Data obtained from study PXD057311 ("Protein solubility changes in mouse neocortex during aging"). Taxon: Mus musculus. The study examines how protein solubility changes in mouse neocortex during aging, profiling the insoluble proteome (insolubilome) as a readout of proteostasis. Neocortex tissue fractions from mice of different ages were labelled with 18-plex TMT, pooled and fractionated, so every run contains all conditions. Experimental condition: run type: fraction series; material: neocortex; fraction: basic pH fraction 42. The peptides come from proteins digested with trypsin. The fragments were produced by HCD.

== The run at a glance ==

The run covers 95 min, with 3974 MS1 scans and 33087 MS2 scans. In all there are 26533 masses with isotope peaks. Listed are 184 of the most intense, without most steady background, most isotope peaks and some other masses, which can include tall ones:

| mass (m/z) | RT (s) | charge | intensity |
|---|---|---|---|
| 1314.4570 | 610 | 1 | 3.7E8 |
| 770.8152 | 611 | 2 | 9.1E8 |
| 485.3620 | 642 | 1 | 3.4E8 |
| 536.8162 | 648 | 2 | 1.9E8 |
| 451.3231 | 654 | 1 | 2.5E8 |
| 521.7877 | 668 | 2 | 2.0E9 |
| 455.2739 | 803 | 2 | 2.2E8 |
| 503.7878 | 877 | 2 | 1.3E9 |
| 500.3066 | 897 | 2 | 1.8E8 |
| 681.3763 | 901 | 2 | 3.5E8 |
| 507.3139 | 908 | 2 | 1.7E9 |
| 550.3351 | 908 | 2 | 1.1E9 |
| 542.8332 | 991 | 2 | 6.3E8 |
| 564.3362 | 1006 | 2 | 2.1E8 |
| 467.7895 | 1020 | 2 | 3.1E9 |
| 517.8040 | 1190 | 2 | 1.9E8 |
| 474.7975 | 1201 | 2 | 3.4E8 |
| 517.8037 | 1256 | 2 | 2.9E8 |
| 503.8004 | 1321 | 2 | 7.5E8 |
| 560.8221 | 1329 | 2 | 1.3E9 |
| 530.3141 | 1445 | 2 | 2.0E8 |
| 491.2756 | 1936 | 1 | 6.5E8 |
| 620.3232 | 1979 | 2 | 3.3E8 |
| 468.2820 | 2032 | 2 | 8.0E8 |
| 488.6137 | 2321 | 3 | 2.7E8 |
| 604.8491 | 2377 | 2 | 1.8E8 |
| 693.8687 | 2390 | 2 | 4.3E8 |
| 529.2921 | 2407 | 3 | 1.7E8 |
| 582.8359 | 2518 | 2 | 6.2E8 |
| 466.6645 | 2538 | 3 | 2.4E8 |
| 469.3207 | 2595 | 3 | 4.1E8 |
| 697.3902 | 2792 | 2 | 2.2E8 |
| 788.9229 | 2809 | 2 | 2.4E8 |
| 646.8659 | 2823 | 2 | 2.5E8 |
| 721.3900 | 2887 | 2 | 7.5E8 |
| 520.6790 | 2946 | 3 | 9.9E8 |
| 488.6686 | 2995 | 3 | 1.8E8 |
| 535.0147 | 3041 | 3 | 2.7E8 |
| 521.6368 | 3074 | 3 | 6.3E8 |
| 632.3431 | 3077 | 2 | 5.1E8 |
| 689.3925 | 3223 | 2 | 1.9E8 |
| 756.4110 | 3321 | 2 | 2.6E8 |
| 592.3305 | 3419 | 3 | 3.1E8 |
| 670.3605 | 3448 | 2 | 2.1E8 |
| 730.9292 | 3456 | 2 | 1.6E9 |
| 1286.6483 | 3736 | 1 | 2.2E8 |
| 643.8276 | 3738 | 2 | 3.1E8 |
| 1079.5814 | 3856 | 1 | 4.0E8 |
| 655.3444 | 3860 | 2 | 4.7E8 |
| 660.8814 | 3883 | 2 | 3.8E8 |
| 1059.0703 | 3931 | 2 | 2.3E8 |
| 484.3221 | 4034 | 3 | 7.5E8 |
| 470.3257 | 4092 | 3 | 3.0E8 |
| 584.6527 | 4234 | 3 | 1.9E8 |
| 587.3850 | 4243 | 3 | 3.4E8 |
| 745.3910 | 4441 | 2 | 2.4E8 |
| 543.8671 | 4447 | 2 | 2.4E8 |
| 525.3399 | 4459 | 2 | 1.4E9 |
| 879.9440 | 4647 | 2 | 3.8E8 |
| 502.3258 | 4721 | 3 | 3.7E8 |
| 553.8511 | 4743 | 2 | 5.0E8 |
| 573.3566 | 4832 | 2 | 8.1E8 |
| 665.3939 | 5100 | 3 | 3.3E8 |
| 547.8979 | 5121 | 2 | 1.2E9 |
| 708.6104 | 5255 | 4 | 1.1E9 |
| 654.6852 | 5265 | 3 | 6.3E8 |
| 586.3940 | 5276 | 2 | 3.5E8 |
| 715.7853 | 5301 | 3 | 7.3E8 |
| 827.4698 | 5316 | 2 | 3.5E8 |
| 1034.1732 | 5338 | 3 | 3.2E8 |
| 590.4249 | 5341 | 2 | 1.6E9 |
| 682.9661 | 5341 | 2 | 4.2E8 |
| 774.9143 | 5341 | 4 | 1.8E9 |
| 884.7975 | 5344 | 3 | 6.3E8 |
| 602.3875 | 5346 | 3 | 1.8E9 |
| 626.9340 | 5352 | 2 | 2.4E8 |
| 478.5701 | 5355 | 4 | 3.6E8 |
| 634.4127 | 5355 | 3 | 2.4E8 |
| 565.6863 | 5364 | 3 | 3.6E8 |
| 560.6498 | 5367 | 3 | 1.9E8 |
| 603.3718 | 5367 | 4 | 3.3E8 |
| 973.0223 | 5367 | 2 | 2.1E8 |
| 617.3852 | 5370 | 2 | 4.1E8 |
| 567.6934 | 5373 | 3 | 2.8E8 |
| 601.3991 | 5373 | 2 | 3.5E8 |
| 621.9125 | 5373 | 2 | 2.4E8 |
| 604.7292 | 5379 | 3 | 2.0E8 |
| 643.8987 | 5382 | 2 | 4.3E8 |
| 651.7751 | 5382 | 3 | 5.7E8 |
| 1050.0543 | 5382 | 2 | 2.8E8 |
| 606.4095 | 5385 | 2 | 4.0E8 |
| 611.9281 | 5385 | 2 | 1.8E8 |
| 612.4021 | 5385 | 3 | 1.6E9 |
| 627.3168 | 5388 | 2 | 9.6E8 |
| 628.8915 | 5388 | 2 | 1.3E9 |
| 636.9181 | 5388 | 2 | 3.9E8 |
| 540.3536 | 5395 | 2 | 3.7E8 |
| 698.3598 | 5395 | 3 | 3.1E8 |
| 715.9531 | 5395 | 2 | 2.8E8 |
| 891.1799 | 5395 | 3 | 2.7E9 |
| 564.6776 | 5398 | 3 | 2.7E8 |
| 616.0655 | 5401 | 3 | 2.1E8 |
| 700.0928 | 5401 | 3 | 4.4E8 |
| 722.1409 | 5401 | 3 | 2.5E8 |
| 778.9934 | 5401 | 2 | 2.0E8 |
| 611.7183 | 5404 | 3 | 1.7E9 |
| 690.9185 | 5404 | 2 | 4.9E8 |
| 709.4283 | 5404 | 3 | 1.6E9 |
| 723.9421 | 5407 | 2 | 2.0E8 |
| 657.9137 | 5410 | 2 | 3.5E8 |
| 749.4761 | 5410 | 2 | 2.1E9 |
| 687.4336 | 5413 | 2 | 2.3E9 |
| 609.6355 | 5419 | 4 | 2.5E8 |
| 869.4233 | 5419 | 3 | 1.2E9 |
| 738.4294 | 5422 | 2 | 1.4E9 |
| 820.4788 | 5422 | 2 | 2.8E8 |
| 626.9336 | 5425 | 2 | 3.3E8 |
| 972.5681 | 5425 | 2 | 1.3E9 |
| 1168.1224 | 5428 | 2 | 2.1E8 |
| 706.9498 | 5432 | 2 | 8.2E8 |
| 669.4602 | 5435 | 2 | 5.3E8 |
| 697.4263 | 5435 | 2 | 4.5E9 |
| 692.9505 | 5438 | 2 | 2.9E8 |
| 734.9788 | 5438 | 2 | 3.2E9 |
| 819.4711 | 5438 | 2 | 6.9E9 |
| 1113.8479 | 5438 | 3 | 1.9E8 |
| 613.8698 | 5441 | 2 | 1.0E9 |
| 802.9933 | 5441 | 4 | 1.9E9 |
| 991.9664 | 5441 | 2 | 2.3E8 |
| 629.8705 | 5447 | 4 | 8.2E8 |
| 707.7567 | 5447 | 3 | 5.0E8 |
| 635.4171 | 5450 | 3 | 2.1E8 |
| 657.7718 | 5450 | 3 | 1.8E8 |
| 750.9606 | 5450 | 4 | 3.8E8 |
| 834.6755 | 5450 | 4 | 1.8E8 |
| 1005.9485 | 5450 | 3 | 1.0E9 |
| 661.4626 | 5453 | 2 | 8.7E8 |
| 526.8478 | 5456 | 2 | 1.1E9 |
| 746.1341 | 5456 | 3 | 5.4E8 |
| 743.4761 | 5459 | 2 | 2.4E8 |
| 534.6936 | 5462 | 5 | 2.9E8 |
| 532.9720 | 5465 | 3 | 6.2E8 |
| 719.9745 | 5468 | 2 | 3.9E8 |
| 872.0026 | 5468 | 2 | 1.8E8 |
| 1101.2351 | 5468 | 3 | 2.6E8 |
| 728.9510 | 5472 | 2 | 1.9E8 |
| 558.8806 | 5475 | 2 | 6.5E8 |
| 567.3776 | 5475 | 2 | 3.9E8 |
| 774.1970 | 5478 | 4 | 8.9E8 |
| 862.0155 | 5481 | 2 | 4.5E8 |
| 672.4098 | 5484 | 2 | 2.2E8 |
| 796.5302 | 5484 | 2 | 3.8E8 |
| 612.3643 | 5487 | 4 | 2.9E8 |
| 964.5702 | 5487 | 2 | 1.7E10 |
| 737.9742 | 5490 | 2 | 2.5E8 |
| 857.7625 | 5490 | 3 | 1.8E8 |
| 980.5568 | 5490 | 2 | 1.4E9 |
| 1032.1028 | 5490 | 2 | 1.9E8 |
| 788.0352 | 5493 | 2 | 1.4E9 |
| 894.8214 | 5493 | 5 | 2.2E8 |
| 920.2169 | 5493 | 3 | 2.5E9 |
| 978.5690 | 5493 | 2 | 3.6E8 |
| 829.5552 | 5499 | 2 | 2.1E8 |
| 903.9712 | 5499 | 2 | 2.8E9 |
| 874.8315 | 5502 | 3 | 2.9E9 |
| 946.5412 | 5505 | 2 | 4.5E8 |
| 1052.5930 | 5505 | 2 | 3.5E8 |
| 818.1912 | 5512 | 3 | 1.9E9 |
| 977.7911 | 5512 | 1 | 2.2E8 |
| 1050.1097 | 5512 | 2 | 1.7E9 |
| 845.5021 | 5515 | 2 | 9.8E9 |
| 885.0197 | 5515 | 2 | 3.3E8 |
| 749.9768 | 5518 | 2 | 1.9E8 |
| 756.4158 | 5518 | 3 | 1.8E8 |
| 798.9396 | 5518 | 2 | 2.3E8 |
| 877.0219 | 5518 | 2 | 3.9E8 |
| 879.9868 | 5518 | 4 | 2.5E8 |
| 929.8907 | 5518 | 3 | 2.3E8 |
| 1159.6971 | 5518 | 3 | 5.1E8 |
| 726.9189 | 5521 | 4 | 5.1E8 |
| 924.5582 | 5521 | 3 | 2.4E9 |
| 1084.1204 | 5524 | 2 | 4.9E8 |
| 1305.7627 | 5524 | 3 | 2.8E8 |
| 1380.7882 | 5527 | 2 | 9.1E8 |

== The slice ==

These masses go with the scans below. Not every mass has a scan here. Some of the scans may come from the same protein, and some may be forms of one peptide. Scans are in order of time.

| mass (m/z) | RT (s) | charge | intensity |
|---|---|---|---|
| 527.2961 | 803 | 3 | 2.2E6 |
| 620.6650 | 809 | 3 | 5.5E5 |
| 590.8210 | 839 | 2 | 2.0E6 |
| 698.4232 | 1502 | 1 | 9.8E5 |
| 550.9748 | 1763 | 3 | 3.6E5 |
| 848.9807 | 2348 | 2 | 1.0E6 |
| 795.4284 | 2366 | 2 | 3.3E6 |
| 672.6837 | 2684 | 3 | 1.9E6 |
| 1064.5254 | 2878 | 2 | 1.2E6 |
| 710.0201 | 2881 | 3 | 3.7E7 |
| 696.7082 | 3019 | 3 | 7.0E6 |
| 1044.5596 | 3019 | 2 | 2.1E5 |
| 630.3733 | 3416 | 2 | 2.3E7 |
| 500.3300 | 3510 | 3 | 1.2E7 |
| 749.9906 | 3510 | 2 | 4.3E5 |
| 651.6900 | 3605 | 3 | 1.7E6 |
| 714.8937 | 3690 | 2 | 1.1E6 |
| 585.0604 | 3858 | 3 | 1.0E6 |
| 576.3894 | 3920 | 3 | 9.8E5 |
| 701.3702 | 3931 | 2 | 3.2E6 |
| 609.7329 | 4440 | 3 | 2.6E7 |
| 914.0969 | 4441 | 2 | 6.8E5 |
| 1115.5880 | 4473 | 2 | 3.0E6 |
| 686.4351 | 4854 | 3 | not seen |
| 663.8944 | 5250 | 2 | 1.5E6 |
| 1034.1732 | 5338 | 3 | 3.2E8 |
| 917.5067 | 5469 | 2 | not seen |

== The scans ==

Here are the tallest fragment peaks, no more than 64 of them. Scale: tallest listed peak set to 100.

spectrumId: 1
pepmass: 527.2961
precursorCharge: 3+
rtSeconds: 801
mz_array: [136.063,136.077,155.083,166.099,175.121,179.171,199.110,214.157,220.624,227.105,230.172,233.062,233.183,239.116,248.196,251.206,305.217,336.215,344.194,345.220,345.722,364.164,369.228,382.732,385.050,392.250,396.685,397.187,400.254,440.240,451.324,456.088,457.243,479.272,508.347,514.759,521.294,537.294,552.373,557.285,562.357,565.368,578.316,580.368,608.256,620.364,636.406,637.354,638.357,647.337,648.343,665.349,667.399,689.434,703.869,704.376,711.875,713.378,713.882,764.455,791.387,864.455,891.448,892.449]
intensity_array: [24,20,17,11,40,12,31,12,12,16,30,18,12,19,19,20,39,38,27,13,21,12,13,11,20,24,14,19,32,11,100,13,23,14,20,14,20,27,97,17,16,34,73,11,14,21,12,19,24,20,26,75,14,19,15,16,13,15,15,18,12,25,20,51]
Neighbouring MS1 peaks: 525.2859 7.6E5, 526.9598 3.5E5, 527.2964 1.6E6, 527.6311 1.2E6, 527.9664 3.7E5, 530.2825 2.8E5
Ion assignments:
ion	m/z
y1	451.324
y2	552.373
b4	665.349
b3	578.316
whole tag	305.217
y3-H2O(2+)	336.215
b1	392.250
b2	521.294
b6	891.448
b4-H2O	647.337
a4	637.354
y3	689.434
b7(2+)	514.759
y3(2+)	345.220
internal PEH	364.164
Proposed sequence: (+304.21)-SEGSPEHTK(+304.21) (very strong, 99%)

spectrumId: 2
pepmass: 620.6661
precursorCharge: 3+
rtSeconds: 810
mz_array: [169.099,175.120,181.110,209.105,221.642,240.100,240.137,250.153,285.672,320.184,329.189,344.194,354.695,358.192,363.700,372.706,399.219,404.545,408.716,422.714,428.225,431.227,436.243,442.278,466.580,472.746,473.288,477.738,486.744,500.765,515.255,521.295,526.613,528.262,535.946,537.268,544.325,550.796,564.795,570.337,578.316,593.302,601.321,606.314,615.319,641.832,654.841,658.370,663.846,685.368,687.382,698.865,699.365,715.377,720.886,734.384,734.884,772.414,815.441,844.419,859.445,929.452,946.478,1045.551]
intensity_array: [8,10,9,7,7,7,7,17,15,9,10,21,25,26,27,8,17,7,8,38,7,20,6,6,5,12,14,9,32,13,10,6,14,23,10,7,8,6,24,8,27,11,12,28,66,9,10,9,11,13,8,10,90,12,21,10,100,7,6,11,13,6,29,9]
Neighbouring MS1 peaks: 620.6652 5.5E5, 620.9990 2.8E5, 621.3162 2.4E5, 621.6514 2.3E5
Ion assignments:
ion	m/z
y10	946.478
b5-H2O(2+)	363.700
b6-H2O(2+)	399.219
b2(2+)	250.153
b3(2+)	285.672
y5	473.288
y9	859.445
b10-NH3(2+)	593.302
y1	175.120
b4(2+)	329.189
y7	658.370
b4-H2O(2+)	320.184
y11	1045.551
y6	544.325
b5(2+)	372.706
b3	570.337
y8	772.414
b1(2+)	221.642
b6	815.441
b1	442.278
y10-NH3	929.452
Proposed sequence: (+304.21)-HGASSAVSSNNAGAAVR (very strong, 99%)

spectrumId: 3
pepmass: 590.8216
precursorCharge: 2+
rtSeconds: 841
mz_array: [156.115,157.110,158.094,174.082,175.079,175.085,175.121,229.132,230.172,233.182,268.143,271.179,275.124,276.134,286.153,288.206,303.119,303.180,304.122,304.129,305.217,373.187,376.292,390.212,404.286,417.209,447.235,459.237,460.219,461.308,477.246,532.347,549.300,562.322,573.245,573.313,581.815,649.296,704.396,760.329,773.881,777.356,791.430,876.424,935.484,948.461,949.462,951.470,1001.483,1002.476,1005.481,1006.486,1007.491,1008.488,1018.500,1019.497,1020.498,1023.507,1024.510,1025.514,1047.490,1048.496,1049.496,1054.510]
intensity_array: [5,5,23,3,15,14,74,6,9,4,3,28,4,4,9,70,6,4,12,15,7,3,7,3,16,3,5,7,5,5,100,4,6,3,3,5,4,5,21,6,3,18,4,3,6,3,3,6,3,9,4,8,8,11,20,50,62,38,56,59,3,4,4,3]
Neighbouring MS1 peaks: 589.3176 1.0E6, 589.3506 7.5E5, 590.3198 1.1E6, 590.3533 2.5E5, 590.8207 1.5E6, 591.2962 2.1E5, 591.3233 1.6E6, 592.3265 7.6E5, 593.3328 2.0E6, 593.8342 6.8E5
Ion assignments:
ion	m/z
y5	477.246
y1	175.121
y1-NH3	158.094
b5	704.396
y9	777.356
b1	404.286
y3-NH3	286.153
a1	376.292
whole tag	305.217
y5-H2O	459.237
b8	935.484
y9-NH3	760.329
y2-NH3	229.132
b2	461.308
y7	649.296
y1-H2O	157.110
y5-NH3	460.219
y3	303.180
b6	791.430
b3	532.347
precursor-H2O(2+)	581.815
y4-NH3	373.187
y4	390.212
Proposed sequence: (+304.21)-VGAGDSSGAR (very strong, 99%)

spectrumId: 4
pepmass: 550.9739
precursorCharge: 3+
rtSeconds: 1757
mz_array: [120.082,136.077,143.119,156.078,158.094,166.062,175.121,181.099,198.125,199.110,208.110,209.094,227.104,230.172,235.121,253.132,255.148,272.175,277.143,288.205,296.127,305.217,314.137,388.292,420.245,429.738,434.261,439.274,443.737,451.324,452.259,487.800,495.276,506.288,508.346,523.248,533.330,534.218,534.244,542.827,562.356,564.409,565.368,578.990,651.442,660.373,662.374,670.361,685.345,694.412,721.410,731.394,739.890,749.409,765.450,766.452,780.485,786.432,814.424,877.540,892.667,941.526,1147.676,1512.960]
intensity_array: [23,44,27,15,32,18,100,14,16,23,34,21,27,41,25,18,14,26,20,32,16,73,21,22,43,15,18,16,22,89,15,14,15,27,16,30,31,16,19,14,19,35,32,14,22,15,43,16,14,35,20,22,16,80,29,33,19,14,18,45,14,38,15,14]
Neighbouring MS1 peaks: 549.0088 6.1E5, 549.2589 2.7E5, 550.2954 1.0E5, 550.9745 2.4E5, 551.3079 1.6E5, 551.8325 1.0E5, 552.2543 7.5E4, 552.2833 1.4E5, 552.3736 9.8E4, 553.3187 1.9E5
Ion assignments:
ion	m/z
y1	451.324
b4	749.409
whole tag	305.217
b3	662.374
b1	420.245
y3	694.412
y2	565.368
b2	533.330
y4	765.450
b5(2+)	443.737
b4-H2O	731.394
a4	721.410
y6(2+)	495.276
Proposed sequence: (+304.21)-DIESHAENK(+304.21) (very strong, 99%)

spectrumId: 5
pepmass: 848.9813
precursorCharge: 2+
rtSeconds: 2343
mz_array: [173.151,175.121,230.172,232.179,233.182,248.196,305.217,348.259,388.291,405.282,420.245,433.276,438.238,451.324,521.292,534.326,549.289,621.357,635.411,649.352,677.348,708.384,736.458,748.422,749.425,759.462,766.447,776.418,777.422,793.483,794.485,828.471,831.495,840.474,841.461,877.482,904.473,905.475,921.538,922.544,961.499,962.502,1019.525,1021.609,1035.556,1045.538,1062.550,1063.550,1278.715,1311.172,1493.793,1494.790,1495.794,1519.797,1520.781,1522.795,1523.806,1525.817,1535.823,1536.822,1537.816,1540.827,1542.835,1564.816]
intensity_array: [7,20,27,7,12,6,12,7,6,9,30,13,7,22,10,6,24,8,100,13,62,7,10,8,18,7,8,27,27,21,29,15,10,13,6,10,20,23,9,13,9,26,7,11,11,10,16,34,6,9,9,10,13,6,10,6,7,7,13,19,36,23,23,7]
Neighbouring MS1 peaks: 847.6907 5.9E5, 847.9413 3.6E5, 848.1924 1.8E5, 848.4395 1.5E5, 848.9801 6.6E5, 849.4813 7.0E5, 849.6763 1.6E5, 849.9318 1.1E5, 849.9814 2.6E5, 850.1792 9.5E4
Ion assignments:
ion	m/z
y3	635.411
b3	677.348
b1	420.245
b4 isotope	777.422
b4	776.418
b2	549.289
b5 isotope	905.475
y1	451.324
y5	793.483
b5	904.473
b7	1062.550
a3	649.352
whole tag	305.217
a2	521.292
y4	736.458
y6	921.538
b6	961.499
a4	748.422
Proposed sequence: (+304.21)-DEQVQGTPSK(+304.21) (very strong, 99%)

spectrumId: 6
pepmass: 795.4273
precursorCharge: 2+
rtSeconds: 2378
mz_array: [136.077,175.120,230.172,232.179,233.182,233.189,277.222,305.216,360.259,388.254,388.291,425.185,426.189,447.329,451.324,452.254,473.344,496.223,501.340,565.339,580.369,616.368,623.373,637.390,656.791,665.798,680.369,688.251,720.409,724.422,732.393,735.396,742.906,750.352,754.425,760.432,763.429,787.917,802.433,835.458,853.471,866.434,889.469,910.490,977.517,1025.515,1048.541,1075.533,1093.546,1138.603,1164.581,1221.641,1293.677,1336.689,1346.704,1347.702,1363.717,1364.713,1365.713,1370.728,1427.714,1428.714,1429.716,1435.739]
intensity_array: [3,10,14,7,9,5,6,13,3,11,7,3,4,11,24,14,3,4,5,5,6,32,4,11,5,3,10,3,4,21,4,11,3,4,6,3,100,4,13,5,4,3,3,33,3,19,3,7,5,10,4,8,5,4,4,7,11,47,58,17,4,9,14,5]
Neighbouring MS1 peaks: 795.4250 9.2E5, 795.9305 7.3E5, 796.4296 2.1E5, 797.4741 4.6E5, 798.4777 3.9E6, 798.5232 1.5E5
Ion assignments:
ion	m/z
precursor-CH4SO(2+)	763.429
y6	910.490
b3-CH4SO	616.368
y1	451.324
y4	724.422
y7	1025.515
b1	452.254
b5-CH4SO	802.433
whole tag	305.216
y3	637.390
b3	680.369
y8	1138.603
b8-CH4SO	1075.533
y2	580.369
b2-CH4SO	501.340
b2	565.339
y5-H2O	835.458
y5	853.471
b5	866.434
b6-CH4SO	889.469
Proposed sequence: (+304.21)-M(+15.99)IDGESGEK(+304.21) (very strong, 99%)

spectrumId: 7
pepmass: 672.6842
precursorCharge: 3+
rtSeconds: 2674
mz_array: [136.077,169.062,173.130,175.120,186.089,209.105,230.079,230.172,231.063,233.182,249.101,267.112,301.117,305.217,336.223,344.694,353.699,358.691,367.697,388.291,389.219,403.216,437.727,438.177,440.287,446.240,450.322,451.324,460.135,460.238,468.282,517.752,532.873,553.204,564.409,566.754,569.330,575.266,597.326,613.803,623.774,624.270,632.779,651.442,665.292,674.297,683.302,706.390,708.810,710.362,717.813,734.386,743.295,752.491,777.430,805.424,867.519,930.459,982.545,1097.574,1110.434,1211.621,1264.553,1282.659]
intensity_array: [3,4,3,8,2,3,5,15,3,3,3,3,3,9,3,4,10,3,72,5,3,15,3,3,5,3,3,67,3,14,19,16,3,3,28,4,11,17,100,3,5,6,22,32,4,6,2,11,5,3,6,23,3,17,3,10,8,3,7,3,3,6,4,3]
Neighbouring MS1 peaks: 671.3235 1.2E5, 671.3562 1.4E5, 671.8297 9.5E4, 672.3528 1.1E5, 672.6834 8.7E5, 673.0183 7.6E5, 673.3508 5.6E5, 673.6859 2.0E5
Ion assignments:
ion	m/z
b2	597.326
b3(2+)	367.697
y1	451.324
y3	651.442
y2	564.409
b3	734.386
b8(2+)	632.779
b1	468.282
y4	752.491
b7(2+)	575.266
b6(2+)	517.752
b4(2+)	403.216
b5(2+)	460.238
a3	706.390
a2	569.330
b4	805.424
whole tag	305.217
y5	867.519
y6	982.545
b9-H2O(2+)	674.297
b10-H2O(2+)	717.813
b8-NH3(2+)	624.270
y8	1211.621
b8-H2O(2+)	623.774
a1	440.287
internal ND	230.079
b7-NH3(2+)	566.754
b8	1264.553
internal HA	209.105
a4	777.430
immonium Y	136.077
y9	1282.659
internal EH	267.112
internal HAND	438.177
y7	1097.574
internal EH-H2O	249.101
internal DD	231.063
y10(2+)	710.362
internal AND	301.117
b3-H2O(2+)	358.691
internal NDDD	460.135
internal AN	186.089
b9(2+)	683.302
Proposed sequence: (+304.21)-YEHANDDDTSLK(+304.21) (very strong, 99%)

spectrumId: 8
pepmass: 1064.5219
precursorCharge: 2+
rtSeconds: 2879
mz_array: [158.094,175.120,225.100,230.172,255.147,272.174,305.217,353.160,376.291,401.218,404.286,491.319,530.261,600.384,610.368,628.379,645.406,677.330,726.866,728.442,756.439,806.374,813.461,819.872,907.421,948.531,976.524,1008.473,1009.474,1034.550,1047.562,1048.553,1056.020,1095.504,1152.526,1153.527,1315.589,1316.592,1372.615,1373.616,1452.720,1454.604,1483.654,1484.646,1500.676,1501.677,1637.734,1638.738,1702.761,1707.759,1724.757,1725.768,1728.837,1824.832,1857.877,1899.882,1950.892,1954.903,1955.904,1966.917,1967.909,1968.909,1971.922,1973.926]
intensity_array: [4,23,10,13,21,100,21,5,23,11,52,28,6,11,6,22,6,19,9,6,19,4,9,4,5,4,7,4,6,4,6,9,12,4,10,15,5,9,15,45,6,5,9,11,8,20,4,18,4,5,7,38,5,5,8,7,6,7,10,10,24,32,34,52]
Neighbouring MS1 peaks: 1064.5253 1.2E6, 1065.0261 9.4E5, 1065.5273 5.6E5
Ion assignments:
ion	m/z
y2	272.174
b1	404.286
b2	491.319
y1	175.120
a1	376.291
b3	628.379
whole tag	305.217
y2-NH3	255.147
b4	756.439
y5	677.330
y12	1372.615
precursor-NH3(2+)	1056.020
y3	401.218
a3	600.384
y13-NH3 isotope	1484.646
y10	1152.526
internal SH	225.100
y13-NH3	1483.654
b5	813.461
y13	1500.676
b6	976.524
y15	1724.757
b3-H2O	610.368
y4	530.261
a4	728.442
y7	907.421
y11	1315.589
internal SHQ	353.160
y8	1008.473
y9	1095.504
a6	948.531
y1-NH3	158.094
y6	806.374
y14	1637.734
Proposed sequence: (+304.21)-VSHQGYGSTTEFEEPR (strong, 90%)

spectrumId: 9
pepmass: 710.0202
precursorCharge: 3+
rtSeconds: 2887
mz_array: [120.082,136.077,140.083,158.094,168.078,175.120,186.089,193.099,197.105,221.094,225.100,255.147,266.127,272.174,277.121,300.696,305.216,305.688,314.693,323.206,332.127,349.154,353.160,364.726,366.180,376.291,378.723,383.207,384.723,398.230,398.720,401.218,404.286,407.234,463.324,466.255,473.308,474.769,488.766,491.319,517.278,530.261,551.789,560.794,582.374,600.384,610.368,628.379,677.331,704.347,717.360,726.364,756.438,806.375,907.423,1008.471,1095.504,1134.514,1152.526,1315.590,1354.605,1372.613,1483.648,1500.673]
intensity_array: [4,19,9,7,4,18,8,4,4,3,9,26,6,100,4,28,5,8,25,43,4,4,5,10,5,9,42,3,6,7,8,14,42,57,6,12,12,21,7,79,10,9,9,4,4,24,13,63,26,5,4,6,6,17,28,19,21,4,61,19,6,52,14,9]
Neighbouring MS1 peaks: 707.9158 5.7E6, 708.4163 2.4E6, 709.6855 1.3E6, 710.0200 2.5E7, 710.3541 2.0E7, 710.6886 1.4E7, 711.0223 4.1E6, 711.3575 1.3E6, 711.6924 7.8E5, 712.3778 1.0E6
The same neutral mass as scan 8, in a different charge state and at about the same time. The peaks in common include scan 8's y6, y7, y8, y9, y10, y11, y12 and y13.
Ion assignments:
ion	m/z
y2	272.174
b2	491.319
b3	628.379
y10	1152.526
b5(2+)	407.234
y12	1372.613
b1	404.286
b4(2+)	378.723
y7	907.423
y5	677.331
y2-NH3	255.147
b3(2+)	314.693
a3	600.384
y9	1095.504
immonium Y	136.077
y8	1008.471
y11	1315.590
y1	175.120
y6	806.375
y13-NH3	1483.648
y3	401.218
b3-H2O	610.368
b2-H2O	473.308
b7(2+)	517.278
y4	530.261
a1	376.291
b8-H2O(2+)	551.789
y13	1500.673
internal SH	225.100
b5-NH3(2+)	398.720
internal QG	186.089
b3-H2O(2+)	305.688
b5-H2O(2+)	398.230
y1-NH3	158.094
b6(2+)	488.766
a2	463.324
internal HQ	266.127
b4	756.438
b11(2+)	726.364
y12-H2O	1354.605
whole tag	305.216
internal SHQ	353.160
precursor-NH3(3+)	704.347
internal QGY	349.154
internal EF	277.121
b11-H2O(2+)	717.360
internal SH-CO	197.105
y10-H2O	1134.514
b8(2+)	560.794
immonium F	120.082
internal GY-CO	193.099
internal GY	221.094
y3-H2O	383.207
Proposed sequence: (+304.21)-VSHQGYGSTTEFEEPR (very strong, 99%)

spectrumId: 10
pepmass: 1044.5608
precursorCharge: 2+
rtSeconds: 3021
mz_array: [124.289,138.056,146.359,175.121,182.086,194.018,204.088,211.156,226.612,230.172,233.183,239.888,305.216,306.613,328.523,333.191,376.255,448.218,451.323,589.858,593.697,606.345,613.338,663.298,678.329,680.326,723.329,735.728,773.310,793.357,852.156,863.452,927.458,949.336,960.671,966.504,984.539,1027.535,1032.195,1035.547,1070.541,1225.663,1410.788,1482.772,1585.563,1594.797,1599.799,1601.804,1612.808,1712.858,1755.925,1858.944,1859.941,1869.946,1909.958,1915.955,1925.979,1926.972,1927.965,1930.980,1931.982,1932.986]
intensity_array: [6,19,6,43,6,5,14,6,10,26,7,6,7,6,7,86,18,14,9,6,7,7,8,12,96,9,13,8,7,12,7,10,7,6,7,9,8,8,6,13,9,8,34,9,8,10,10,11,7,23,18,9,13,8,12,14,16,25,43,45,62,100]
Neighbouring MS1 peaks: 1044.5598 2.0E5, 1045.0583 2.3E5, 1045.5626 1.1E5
Ion assignments:
ion	m/z
y6	678.329
y3	333.191
y1	175.121
b7	1410.788
y12	1712.858
b10	1755.925
b1	376.255
y4	448.218
precursor-H2O(2+)	1035.547
y7	793.357
b5	863.452
y11-NH3	1594.797
y10	1482.772
y8(2+)	613.338
y8	1225.663
whole tag	305.216
b3	606.345
Proposed sequence: (+304.21)-ATEQEK(+304.21)DVMDSAR (very strong, 99%)

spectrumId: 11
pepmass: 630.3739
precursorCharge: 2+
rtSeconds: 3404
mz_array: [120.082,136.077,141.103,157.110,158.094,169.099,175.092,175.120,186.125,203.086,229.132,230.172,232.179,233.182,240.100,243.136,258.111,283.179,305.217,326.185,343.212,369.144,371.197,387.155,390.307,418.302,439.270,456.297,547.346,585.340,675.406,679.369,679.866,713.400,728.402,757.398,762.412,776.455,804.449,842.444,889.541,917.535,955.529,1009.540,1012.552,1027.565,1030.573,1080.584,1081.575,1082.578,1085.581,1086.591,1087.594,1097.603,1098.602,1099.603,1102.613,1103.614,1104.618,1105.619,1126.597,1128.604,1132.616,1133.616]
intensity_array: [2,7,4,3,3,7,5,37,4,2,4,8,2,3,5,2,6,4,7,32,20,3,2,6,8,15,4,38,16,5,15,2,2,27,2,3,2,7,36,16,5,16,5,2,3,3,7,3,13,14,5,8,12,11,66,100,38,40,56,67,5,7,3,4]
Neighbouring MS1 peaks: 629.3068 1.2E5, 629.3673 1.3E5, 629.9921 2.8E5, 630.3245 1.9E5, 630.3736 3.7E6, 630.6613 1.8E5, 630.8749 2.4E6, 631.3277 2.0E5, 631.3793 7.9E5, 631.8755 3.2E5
Ion assignments:
ion	m/z
y4	456.297
y1	175.120
b4	804.449
y3-NH3	326.185
y6	713.400
y3	343.212
b5	917.535
y7	842.444
b2	547.346
b3	675.406
b1	418.302
a1	390.307
a4	776.455
whole tag	305.217
internal EQE	387.155
a5	889.541
y5	585.340
y4-NH3	439.270
y2-NH3	229.132
y1-NH3	158.094
y1-H2O	157.110
internal EQE-H2O	369.144
internal QEL	371.197
Proposed sequence: (+304.21)-IEQELPAR (very strong, 99%)

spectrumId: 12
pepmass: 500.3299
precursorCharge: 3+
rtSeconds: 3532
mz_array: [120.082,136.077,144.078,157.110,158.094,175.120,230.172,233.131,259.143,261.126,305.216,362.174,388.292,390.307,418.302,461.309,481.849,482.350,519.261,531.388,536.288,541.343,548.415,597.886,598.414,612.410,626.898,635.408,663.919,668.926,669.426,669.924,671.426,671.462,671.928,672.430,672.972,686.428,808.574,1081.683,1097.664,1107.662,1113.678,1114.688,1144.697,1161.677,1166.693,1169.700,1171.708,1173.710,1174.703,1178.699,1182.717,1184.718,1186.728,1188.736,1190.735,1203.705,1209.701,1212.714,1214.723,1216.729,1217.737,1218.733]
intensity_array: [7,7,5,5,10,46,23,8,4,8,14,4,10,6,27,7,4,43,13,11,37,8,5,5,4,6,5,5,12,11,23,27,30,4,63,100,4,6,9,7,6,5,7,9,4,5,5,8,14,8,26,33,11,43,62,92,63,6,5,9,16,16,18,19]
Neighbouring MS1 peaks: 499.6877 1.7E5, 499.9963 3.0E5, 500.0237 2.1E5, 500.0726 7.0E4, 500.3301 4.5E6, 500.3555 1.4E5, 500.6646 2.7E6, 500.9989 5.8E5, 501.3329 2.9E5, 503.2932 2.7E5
Ion assignments:
ion	m/z
y1	175.120
b3(2+)	482.350
y4	536.288
b1	418.302
whole tag	305.216
y4-NH3	519.261
b2	531.388
y1-NH3	158.094
y6(2+)	541.343
y6	1081.683
immonium Y	136.077
b5(2+)	612.410
a1	390.307
y1-H2O	157.110
y2-NH3	259.143
Proposed sequence: (+304.21)-LIK(+304.21)PYTR (very strong, 98%)

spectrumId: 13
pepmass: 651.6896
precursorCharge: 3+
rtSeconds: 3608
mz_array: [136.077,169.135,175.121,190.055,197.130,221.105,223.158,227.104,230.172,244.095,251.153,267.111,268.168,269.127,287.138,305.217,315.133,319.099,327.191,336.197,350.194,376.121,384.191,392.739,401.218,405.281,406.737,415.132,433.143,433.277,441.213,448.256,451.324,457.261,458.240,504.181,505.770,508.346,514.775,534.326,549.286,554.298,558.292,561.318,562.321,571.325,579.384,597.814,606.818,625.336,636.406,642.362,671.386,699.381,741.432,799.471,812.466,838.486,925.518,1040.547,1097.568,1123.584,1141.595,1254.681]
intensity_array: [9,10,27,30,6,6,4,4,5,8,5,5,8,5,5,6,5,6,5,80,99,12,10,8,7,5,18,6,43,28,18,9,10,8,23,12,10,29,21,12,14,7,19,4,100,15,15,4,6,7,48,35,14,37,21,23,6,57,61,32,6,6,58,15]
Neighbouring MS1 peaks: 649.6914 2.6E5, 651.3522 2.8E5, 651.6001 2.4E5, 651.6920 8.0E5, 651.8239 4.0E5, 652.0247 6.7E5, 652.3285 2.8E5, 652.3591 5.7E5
Ion assignments:
ion	m/z
b2	562.321
b3(2+)	350.194
y9	925.518
y11	1141.595
y8	838.486
b3	699.381
y6	642.362
y10	1040.547
b1	433.277
y1	175.121
y4	458.240
b6(2+)	514.775
y7	741.432
b7(2+)	558.292
b4(2+)	406.737
y4-NH3	441.213
y5	571.325
y12	1254.681
b7-H2O(2+)	549.286
a3	671.386
a2	534.326
internal PV-CO	169.135
b6-H2O(2+)	505.770
y3-NH3	384.191
b5-H2O(2+)	448.256
internal PVA	268.168
b5(2+)	457.261
y6-NH3	625.336
y3	401.218
y5-NH3	554.298
b7-H2O	1097.568
internal PV	197.130
whole tag	305.217
b8(2+)	606.818
y11-H2O	1123.584
b4	812.466
internal EH	267.111
internal HL	251.153
y2-NH3	287.138
a1	405.281
b8-H2O(2+)	597.814
internal PE	227.104
internal HL-CO	223.158
Proposed sequence: (+304.21)-QEHLTDSPVALGPER (very strong, 99%)

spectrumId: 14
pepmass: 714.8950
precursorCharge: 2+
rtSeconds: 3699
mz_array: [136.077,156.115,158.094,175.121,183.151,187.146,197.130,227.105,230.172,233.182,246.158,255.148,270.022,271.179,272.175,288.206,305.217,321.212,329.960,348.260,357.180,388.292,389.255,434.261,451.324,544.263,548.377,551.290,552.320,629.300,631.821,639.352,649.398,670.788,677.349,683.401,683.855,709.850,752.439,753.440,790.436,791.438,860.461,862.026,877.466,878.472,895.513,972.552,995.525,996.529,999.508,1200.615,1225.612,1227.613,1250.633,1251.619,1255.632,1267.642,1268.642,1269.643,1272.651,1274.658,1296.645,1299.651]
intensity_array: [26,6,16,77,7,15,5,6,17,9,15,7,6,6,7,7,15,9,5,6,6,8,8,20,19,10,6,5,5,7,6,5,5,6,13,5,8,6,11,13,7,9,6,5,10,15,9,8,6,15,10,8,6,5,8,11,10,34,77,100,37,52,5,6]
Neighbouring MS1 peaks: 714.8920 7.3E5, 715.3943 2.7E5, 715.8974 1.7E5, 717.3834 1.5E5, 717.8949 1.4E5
Ion assignments:
ion	m/z
y1	175.121
immonium Y	136.077
b1	434.261
y1-NH3	158.094
whole tag	305.217
b3	677.349
y6	752.439
b5	877.466
y3	389.255
y2	288.206
b4	790.436
internal NEI	357.180
y8	995.525
y2-NH3	271.179
y5	639.352
y4	552.320
Proposed sequence: (+304.21)-ENEISYTIR (very strong, 99%)

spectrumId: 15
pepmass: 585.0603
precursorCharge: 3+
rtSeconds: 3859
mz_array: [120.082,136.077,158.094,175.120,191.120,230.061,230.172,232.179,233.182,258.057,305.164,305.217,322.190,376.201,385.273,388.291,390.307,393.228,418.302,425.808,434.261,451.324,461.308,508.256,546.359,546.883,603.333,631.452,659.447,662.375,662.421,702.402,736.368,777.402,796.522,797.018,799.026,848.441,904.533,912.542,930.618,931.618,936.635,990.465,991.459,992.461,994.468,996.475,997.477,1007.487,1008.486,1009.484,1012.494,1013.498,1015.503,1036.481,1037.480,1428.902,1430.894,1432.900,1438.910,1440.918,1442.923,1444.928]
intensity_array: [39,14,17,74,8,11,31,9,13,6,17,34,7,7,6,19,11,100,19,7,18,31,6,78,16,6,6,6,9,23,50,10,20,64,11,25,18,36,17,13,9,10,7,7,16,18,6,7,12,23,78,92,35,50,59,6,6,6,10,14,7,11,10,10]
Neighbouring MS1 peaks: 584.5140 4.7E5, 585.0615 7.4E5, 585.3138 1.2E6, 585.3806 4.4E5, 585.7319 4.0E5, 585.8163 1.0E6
Ion assignments:
ion	m/z
y3	662.421
whole tag	305.217
y1	451.324
b1	418.302
b2	546.359
a1	390.307
b3	659.447
a3	631.452
Proposed sequence: (+304.21)-LQIK(+304.21)PNK(+304.21) (strong, 90%)
Looks chimeric with: (+304.21)-ELDDAFR, 2+, precursor 585.31. Ions: y1 175.120, y2 322.190, y3 393.228, y4 508.256, b3 662.375, y6 736.368, b4 777.402, b5 848.441

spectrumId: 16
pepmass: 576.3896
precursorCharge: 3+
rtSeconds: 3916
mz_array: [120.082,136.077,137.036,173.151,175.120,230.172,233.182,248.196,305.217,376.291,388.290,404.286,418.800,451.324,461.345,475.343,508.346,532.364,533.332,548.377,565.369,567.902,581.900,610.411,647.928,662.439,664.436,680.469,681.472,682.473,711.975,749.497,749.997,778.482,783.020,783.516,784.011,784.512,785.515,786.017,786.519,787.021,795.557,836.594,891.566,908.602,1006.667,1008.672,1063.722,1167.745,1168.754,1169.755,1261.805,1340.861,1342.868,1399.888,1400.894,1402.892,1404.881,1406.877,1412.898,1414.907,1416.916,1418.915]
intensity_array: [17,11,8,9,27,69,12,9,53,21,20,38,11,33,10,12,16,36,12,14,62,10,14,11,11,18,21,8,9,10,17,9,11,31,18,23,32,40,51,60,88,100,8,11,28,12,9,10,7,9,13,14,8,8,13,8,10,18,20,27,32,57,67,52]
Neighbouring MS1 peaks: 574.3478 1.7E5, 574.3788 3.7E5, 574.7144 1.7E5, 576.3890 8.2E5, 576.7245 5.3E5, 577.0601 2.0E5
Ion assignments:
ion	m/z
y3	565.369
whole tag	305.217
b1	404.286
b4(2+)	532.364
y1	451.324
y5	778.482
y6	891.566
a1	376.291
y4	664.436
y7(2+)	662.439
y2	508.346
b5(2+)	581.900
b3(2+)	475.343
b2	836.594
b2(2+)	418.800
b6(2+)	610.411
b4	1063.722
Proposed sequence: (+304.21)-VK(+304.21)LNVGGK(+304.21) (very strong, 99%)

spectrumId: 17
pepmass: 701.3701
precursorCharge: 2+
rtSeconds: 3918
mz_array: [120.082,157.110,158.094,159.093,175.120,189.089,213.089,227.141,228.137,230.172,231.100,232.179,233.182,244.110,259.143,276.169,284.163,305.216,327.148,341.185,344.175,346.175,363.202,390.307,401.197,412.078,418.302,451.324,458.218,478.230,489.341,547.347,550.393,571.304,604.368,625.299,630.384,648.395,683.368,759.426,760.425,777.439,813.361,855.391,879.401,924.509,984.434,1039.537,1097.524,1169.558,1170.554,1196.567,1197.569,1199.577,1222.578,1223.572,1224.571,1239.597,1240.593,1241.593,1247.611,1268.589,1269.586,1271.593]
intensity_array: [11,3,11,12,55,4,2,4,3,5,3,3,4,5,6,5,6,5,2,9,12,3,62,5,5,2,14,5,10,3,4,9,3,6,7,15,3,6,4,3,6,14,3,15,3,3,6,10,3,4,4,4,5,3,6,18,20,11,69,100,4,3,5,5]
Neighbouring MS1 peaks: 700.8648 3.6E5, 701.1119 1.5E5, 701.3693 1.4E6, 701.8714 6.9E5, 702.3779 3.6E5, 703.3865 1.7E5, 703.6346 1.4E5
Ion assignments:
ion	m/z
y3	363.202
y1	175.120
y7	855.391
y5	625.299
b1	418.302
b4	777.439
immonium F	120.082
y1-NH3	158.094
b6	1039.537
b2	547.347
y8	984.434
b3	648.395
y2-NH3	259.143
whole tag	305.216
y2	276.169
a1	390.307
y4	478.230
y3-NH3	346.175
b4-H2O	759.426
y1-H2O	157.110
b5	924.509
b3-H2O	630.384
Proposed sequence: (+304.21)-LETEFDSTR (very strong, 99%)

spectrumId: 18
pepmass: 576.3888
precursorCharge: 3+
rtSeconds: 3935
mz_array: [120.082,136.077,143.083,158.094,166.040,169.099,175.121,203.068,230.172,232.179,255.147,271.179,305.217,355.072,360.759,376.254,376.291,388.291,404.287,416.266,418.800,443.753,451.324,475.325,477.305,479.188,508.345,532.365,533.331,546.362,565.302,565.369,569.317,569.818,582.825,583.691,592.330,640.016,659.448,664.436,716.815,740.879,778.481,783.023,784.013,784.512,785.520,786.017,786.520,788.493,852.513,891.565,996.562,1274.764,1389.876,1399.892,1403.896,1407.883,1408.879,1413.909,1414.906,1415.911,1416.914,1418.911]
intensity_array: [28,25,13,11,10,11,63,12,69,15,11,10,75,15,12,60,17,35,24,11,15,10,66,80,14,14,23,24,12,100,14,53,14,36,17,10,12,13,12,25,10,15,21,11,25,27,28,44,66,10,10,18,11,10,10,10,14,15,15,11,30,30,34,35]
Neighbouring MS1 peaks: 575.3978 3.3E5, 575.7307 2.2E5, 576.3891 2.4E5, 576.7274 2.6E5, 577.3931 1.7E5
Same precursor as scan 16 and at about the same time. The peaks in common include that scan's b2(2+), b4(2+), y1, y2, y3, y4, y5 and y6.
Ion assignments:
ion	m/z
whole tag	305.217
y1	451.324
y3	565.369
y4	664.436
b1	404.287
b4(2+)	532.365
y2	508.345
y5	778.481
y6	891.565
a1	376.291
b2(2+)	418.800
Proposed sequence: (+304.21)-VK(+304.21)LNVGGK(+304.21) (very strong, 99%)

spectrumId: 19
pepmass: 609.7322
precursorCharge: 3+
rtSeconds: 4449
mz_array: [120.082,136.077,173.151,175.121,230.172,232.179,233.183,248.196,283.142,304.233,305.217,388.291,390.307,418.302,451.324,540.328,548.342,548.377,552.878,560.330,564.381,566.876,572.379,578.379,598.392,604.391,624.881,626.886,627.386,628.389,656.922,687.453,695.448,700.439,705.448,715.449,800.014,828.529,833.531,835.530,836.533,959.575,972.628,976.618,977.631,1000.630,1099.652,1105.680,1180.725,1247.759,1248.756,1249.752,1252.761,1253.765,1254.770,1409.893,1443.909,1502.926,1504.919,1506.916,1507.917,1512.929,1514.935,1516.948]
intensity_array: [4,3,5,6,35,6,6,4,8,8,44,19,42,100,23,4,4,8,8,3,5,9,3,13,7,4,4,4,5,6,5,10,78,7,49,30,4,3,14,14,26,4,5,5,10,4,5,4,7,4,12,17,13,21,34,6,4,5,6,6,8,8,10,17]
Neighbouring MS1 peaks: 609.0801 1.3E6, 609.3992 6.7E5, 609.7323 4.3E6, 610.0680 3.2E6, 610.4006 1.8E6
Ion assignments:
ion	m/z
b1	418.302
y3	695.448
y7(2+)	705.448
whole tag	305.217
a1	390.307
internal PGQK(+304.21)	715.449
y1	451.324
b5(2+)	566.876
internal PGQ	283.142
y2	598.392
b4	700.439
y7	1409.893
y6(2+)	656.922
y4(2+)	564.381
immonium F	120.082
internal PGQK(+304.21)PF	959.575
b3	572.379
Proposed sequence: (+304.21)-LPGQK(+304.21)PFK(+304.21) (very strong, 99%)

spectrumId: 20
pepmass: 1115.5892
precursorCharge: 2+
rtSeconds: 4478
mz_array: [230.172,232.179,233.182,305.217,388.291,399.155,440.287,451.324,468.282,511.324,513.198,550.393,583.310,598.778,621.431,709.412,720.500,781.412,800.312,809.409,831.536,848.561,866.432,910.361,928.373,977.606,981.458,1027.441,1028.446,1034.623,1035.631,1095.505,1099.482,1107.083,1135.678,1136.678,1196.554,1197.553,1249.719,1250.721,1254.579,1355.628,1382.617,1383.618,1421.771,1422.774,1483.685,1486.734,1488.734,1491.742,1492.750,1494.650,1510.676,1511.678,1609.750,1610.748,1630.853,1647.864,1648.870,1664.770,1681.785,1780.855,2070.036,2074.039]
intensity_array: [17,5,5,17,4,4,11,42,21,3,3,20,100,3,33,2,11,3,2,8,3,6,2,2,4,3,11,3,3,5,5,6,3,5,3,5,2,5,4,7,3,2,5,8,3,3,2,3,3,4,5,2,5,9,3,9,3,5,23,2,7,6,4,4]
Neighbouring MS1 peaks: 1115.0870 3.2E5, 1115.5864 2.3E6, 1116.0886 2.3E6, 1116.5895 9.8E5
Ion assignments:
ion	m/z
b2	583.310
y1	451.324
y3	621.431
b1	468.282
y2	550.393
whole tag	305.217
a1	440.287
b6	981.458
y4	720.500
b10 isotope	1383.618
b4	809.409
y5	848.561
b7	1095.505
b10	1382.617
y13	1647.864
b11	1510.676
y7 isotope	1035.631
y7	1034.623
precursor-NH3(2+)	1107.083
y9	1249.719
internal DPEG	399.155
y6	977.606
y5-NH3	831.536
b12	1609.750
y11 isotope	1422.774
a4	781.412
internal PEGDN	513.198
y11	1421.771
y8	1135.678
y13-NH3	1630.853
b5	866.432
b8	1196.554
Proposed sequence: (+304.21)-YDPEGDNTGEQVAVK(+304.21) (very strong, 99%)

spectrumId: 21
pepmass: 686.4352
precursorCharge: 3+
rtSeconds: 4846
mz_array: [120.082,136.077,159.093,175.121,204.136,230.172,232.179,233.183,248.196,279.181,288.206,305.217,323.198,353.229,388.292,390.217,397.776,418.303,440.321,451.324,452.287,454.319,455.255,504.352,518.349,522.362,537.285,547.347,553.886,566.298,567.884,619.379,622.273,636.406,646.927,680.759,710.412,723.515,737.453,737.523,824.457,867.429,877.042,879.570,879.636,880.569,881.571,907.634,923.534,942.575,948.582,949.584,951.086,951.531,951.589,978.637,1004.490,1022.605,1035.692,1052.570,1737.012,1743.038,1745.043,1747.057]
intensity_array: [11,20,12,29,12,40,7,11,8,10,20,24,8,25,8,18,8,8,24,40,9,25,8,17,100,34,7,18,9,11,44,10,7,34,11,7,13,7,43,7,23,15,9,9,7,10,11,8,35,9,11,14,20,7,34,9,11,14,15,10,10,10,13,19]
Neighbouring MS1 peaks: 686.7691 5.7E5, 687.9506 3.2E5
Ion assignments:
ion	m/z
b4(2+)	518.349
b5(2+)	567.884
y4	737.453
y1	451.324
y5	923.534
y2	522.362
y3	636.406
b3(2+)	454.319
whole tag	305.217
y2-H2O	504.352
b4	1035.692
y6	1022.605
immonium W	159.093
y3-NH3	619.379
b3	907.634
b2(2+)	397.776
a3	879.636
b1	737.523
precursor-NH3(3+)	680.759
Proposed sequence: (+304.21)-K(+304.21)GIQVWTNAK(+304.21) (very strong, 99%)

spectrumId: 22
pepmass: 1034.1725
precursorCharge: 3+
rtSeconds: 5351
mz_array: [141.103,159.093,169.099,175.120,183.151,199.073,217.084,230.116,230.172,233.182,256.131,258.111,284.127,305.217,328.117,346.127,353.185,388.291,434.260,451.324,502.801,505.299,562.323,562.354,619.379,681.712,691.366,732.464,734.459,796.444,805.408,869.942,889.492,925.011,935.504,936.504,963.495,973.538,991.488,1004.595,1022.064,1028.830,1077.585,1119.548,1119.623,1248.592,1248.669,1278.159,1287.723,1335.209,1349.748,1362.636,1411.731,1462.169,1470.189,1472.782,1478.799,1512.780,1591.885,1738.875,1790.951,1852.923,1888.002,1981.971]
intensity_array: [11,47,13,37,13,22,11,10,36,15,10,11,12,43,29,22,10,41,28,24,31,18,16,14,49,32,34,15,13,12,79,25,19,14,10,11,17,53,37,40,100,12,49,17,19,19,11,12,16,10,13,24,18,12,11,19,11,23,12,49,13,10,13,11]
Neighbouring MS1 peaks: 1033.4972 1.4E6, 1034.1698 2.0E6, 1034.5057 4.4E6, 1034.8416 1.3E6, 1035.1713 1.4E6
Ion assignments:
ion	m/z
b5	805.408
y11	1738.875
immonium W	159.093
whole tag	305.217
y5	1004.595
b6	991.488
y1	175.120
b4	691.366
y5(2+)	502.801
b1	434.260
y11(2+)	869.942
b9	1362.636
y9	1512.780
y6	1119.623
b8	1248.592
b2	505.299
y8	1411.731
b7	1119.548
a6	963.495
b3	562.323
y7	1248.669
y13	1981.971
internal AGE	258.111
y12	1852.923
Proposed sequence: (+304.21)-EAGENWQENPETYEDSFYK(+304.21)R (very strong, 99%)

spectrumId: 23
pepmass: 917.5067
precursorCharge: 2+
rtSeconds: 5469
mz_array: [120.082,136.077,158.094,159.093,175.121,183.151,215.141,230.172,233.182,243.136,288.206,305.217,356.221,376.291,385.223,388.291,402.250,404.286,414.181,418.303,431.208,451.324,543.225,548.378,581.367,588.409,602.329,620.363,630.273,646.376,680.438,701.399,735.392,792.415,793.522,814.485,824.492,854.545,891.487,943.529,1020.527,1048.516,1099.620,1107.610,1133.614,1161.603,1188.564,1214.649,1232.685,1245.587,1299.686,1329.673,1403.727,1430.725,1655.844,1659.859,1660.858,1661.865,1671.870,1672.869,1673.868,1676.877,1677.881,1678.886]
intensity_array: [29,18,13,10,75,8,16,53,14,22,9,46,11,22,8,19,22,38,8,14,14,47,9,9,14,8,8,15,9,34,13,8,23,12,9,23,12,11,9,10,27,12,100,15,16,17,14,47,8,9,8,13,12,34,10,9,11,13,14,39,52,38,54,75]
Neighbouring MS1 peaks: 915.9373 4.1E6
Ion assignments:
ion	m/z
y10	1099.620
y1	175.121
y11	1214.649
whole tag	305.217
b1	404.286
y13	1430.725
b7	1020.527
b4	735.392
y7	814.485
y3	402.250
a1	376.291
b8	1133.614
b3	620.363
y1-NH3	158.094
y12	1329.673
b5	792.415
y8	943.529
b6	891.487
y2	288.206
b9	1232.685
y5	602.329
y3-NH3	385.223
y6	701.399
Proposed sequence: (+304.21)-VTDDGVELVAENLR (very strong, 99%)

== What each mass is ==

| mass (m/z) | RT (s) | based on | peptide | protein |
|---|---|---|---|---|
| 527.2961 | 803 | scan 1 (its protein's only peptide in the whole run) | (+304.21)-SEGSPEHTK(+304.21) | Ccdc85a (rests on one peptide) |
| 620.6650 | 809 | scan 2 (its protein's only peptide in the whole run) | (+304.21)-HGASSAVSSNNAGAAVR | Vstm2b (rests on one peptide) |
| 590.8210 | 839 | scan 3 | (+304.21)-VGAGDSSGAR | Hacd2 |
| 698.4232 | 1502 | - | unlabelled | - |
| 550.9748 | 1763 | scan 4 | (+304.21)-DIESHAENK(+304.21) | Ino80 |
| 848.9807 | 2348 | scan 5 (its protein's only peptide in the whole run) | (+304.21)-DEQVQGTPSK(+304.21) | Pcsk1 (rests on one peptide) |
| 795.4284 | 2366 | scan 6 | (+304.21)-M(+15.99)IDGESGEK(+304.21) | Cacna2d1 |
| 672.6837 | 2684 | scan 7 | (+304.21)-YEHANDDDTSLK(+304.21) | Pdxdc1 |
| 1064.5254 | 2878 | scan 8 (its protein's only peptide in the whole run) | (+304.21)-VSHQGYGSTTEFEEPR | Lrpap1 (rests on one peptide) |
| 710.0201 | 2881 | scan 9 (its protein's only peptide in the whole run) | (+304.21)-VSHQGYGSTTEFEEPR | Lrpap1 (rests on one peptide) |
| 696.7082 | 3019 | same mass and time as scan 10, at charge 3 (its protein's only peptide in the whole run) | (+304.21)-ATEQEK(+304.21)DVMDSAR | Ecpas (rests on one peptide) |
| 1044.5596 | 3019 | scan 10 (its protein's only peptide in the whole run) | (+304.21)-ATEQEK(+304.21)DVMDSAR | Ecpas (rests on one peptide) |
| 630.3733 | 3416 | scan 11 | (+304.21)-IEQELPAR | Nptxr |
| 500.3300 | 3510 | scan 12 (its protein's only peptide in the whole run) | (+304.21)-LIK(+304.21)PYTR | Cops2 (rests on one peptide) |
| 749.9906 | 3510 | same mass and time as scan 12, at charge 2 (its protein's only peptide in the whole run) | (+304.21)-LIK(+304.21)PYTR | Cops2 (rests on one peptide) |
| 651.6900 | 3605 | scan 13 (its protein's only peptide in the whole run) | (+304.21)-QEHLTDSPVALGPER | Dennd5b (rests on one peptide) |
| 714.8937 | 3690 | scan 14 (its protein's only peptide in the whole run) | (+304.21)-ENEISYTIR | Eml5 (rests on one peptide) |
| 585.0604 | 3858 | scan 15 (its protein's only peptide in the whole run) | (+304.21)-LQIK(+304.21)PNK(+304.21) | Znf445 (rests on one peptide) |
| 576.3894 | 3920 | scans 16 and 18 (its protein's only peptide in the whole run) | (+304.21)-VK(+304.21)LNVGGK(+304.21) | Gsdme (rests on one peptide) |
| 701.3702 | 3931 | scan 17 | (+304.21)-LETEFDSTR | Begain |
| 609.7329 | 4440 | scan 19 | (+304.21)-LPGQK(+304.21)PFK(+304.21) | Pdxdc1 |
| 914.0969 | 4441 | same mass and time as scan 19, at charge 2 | (+304.21)-LPGQK(+304.21)PFK(+304.21) | Pdxdc1 |
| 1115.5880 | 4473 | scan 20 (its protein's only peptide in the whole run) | (+304.21)-YDPEGDNTGEQVAVK(+304.21) | Jak1 (rests on one peptide) |
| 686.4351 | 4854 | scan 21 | (+304.21)-K(+304.21)GIQVWTNAK(+304.21) | Snx4 |
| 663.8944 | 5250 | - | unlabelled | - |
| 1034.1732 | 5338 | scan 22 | (+304.21)-EAGENWQENPETYEDSFYK(+304.21)R | Cacna2d1 |
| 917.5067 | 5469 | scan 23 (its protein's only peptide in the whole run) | (+304.21)-VTDDGVELVAENLR | Fbxl16 (rests on one peptide) |

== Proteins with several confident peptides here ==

- Scans 6 and 22: 2 peptides of Voltage-dependent calcium channel subunit alpha-2/delta-1 (Cacna2d1, O08532). These scans cover residues 578-586 and 747-766 of its 1103 residues.
- Scans 7 and 19: 2 peptides of Pyridoxal-dependent decarboxylase domain-containing protein 1 (Pdxdc1, Q99K01). These scans cover residues 525-536 and 701-708 of its 787 residues.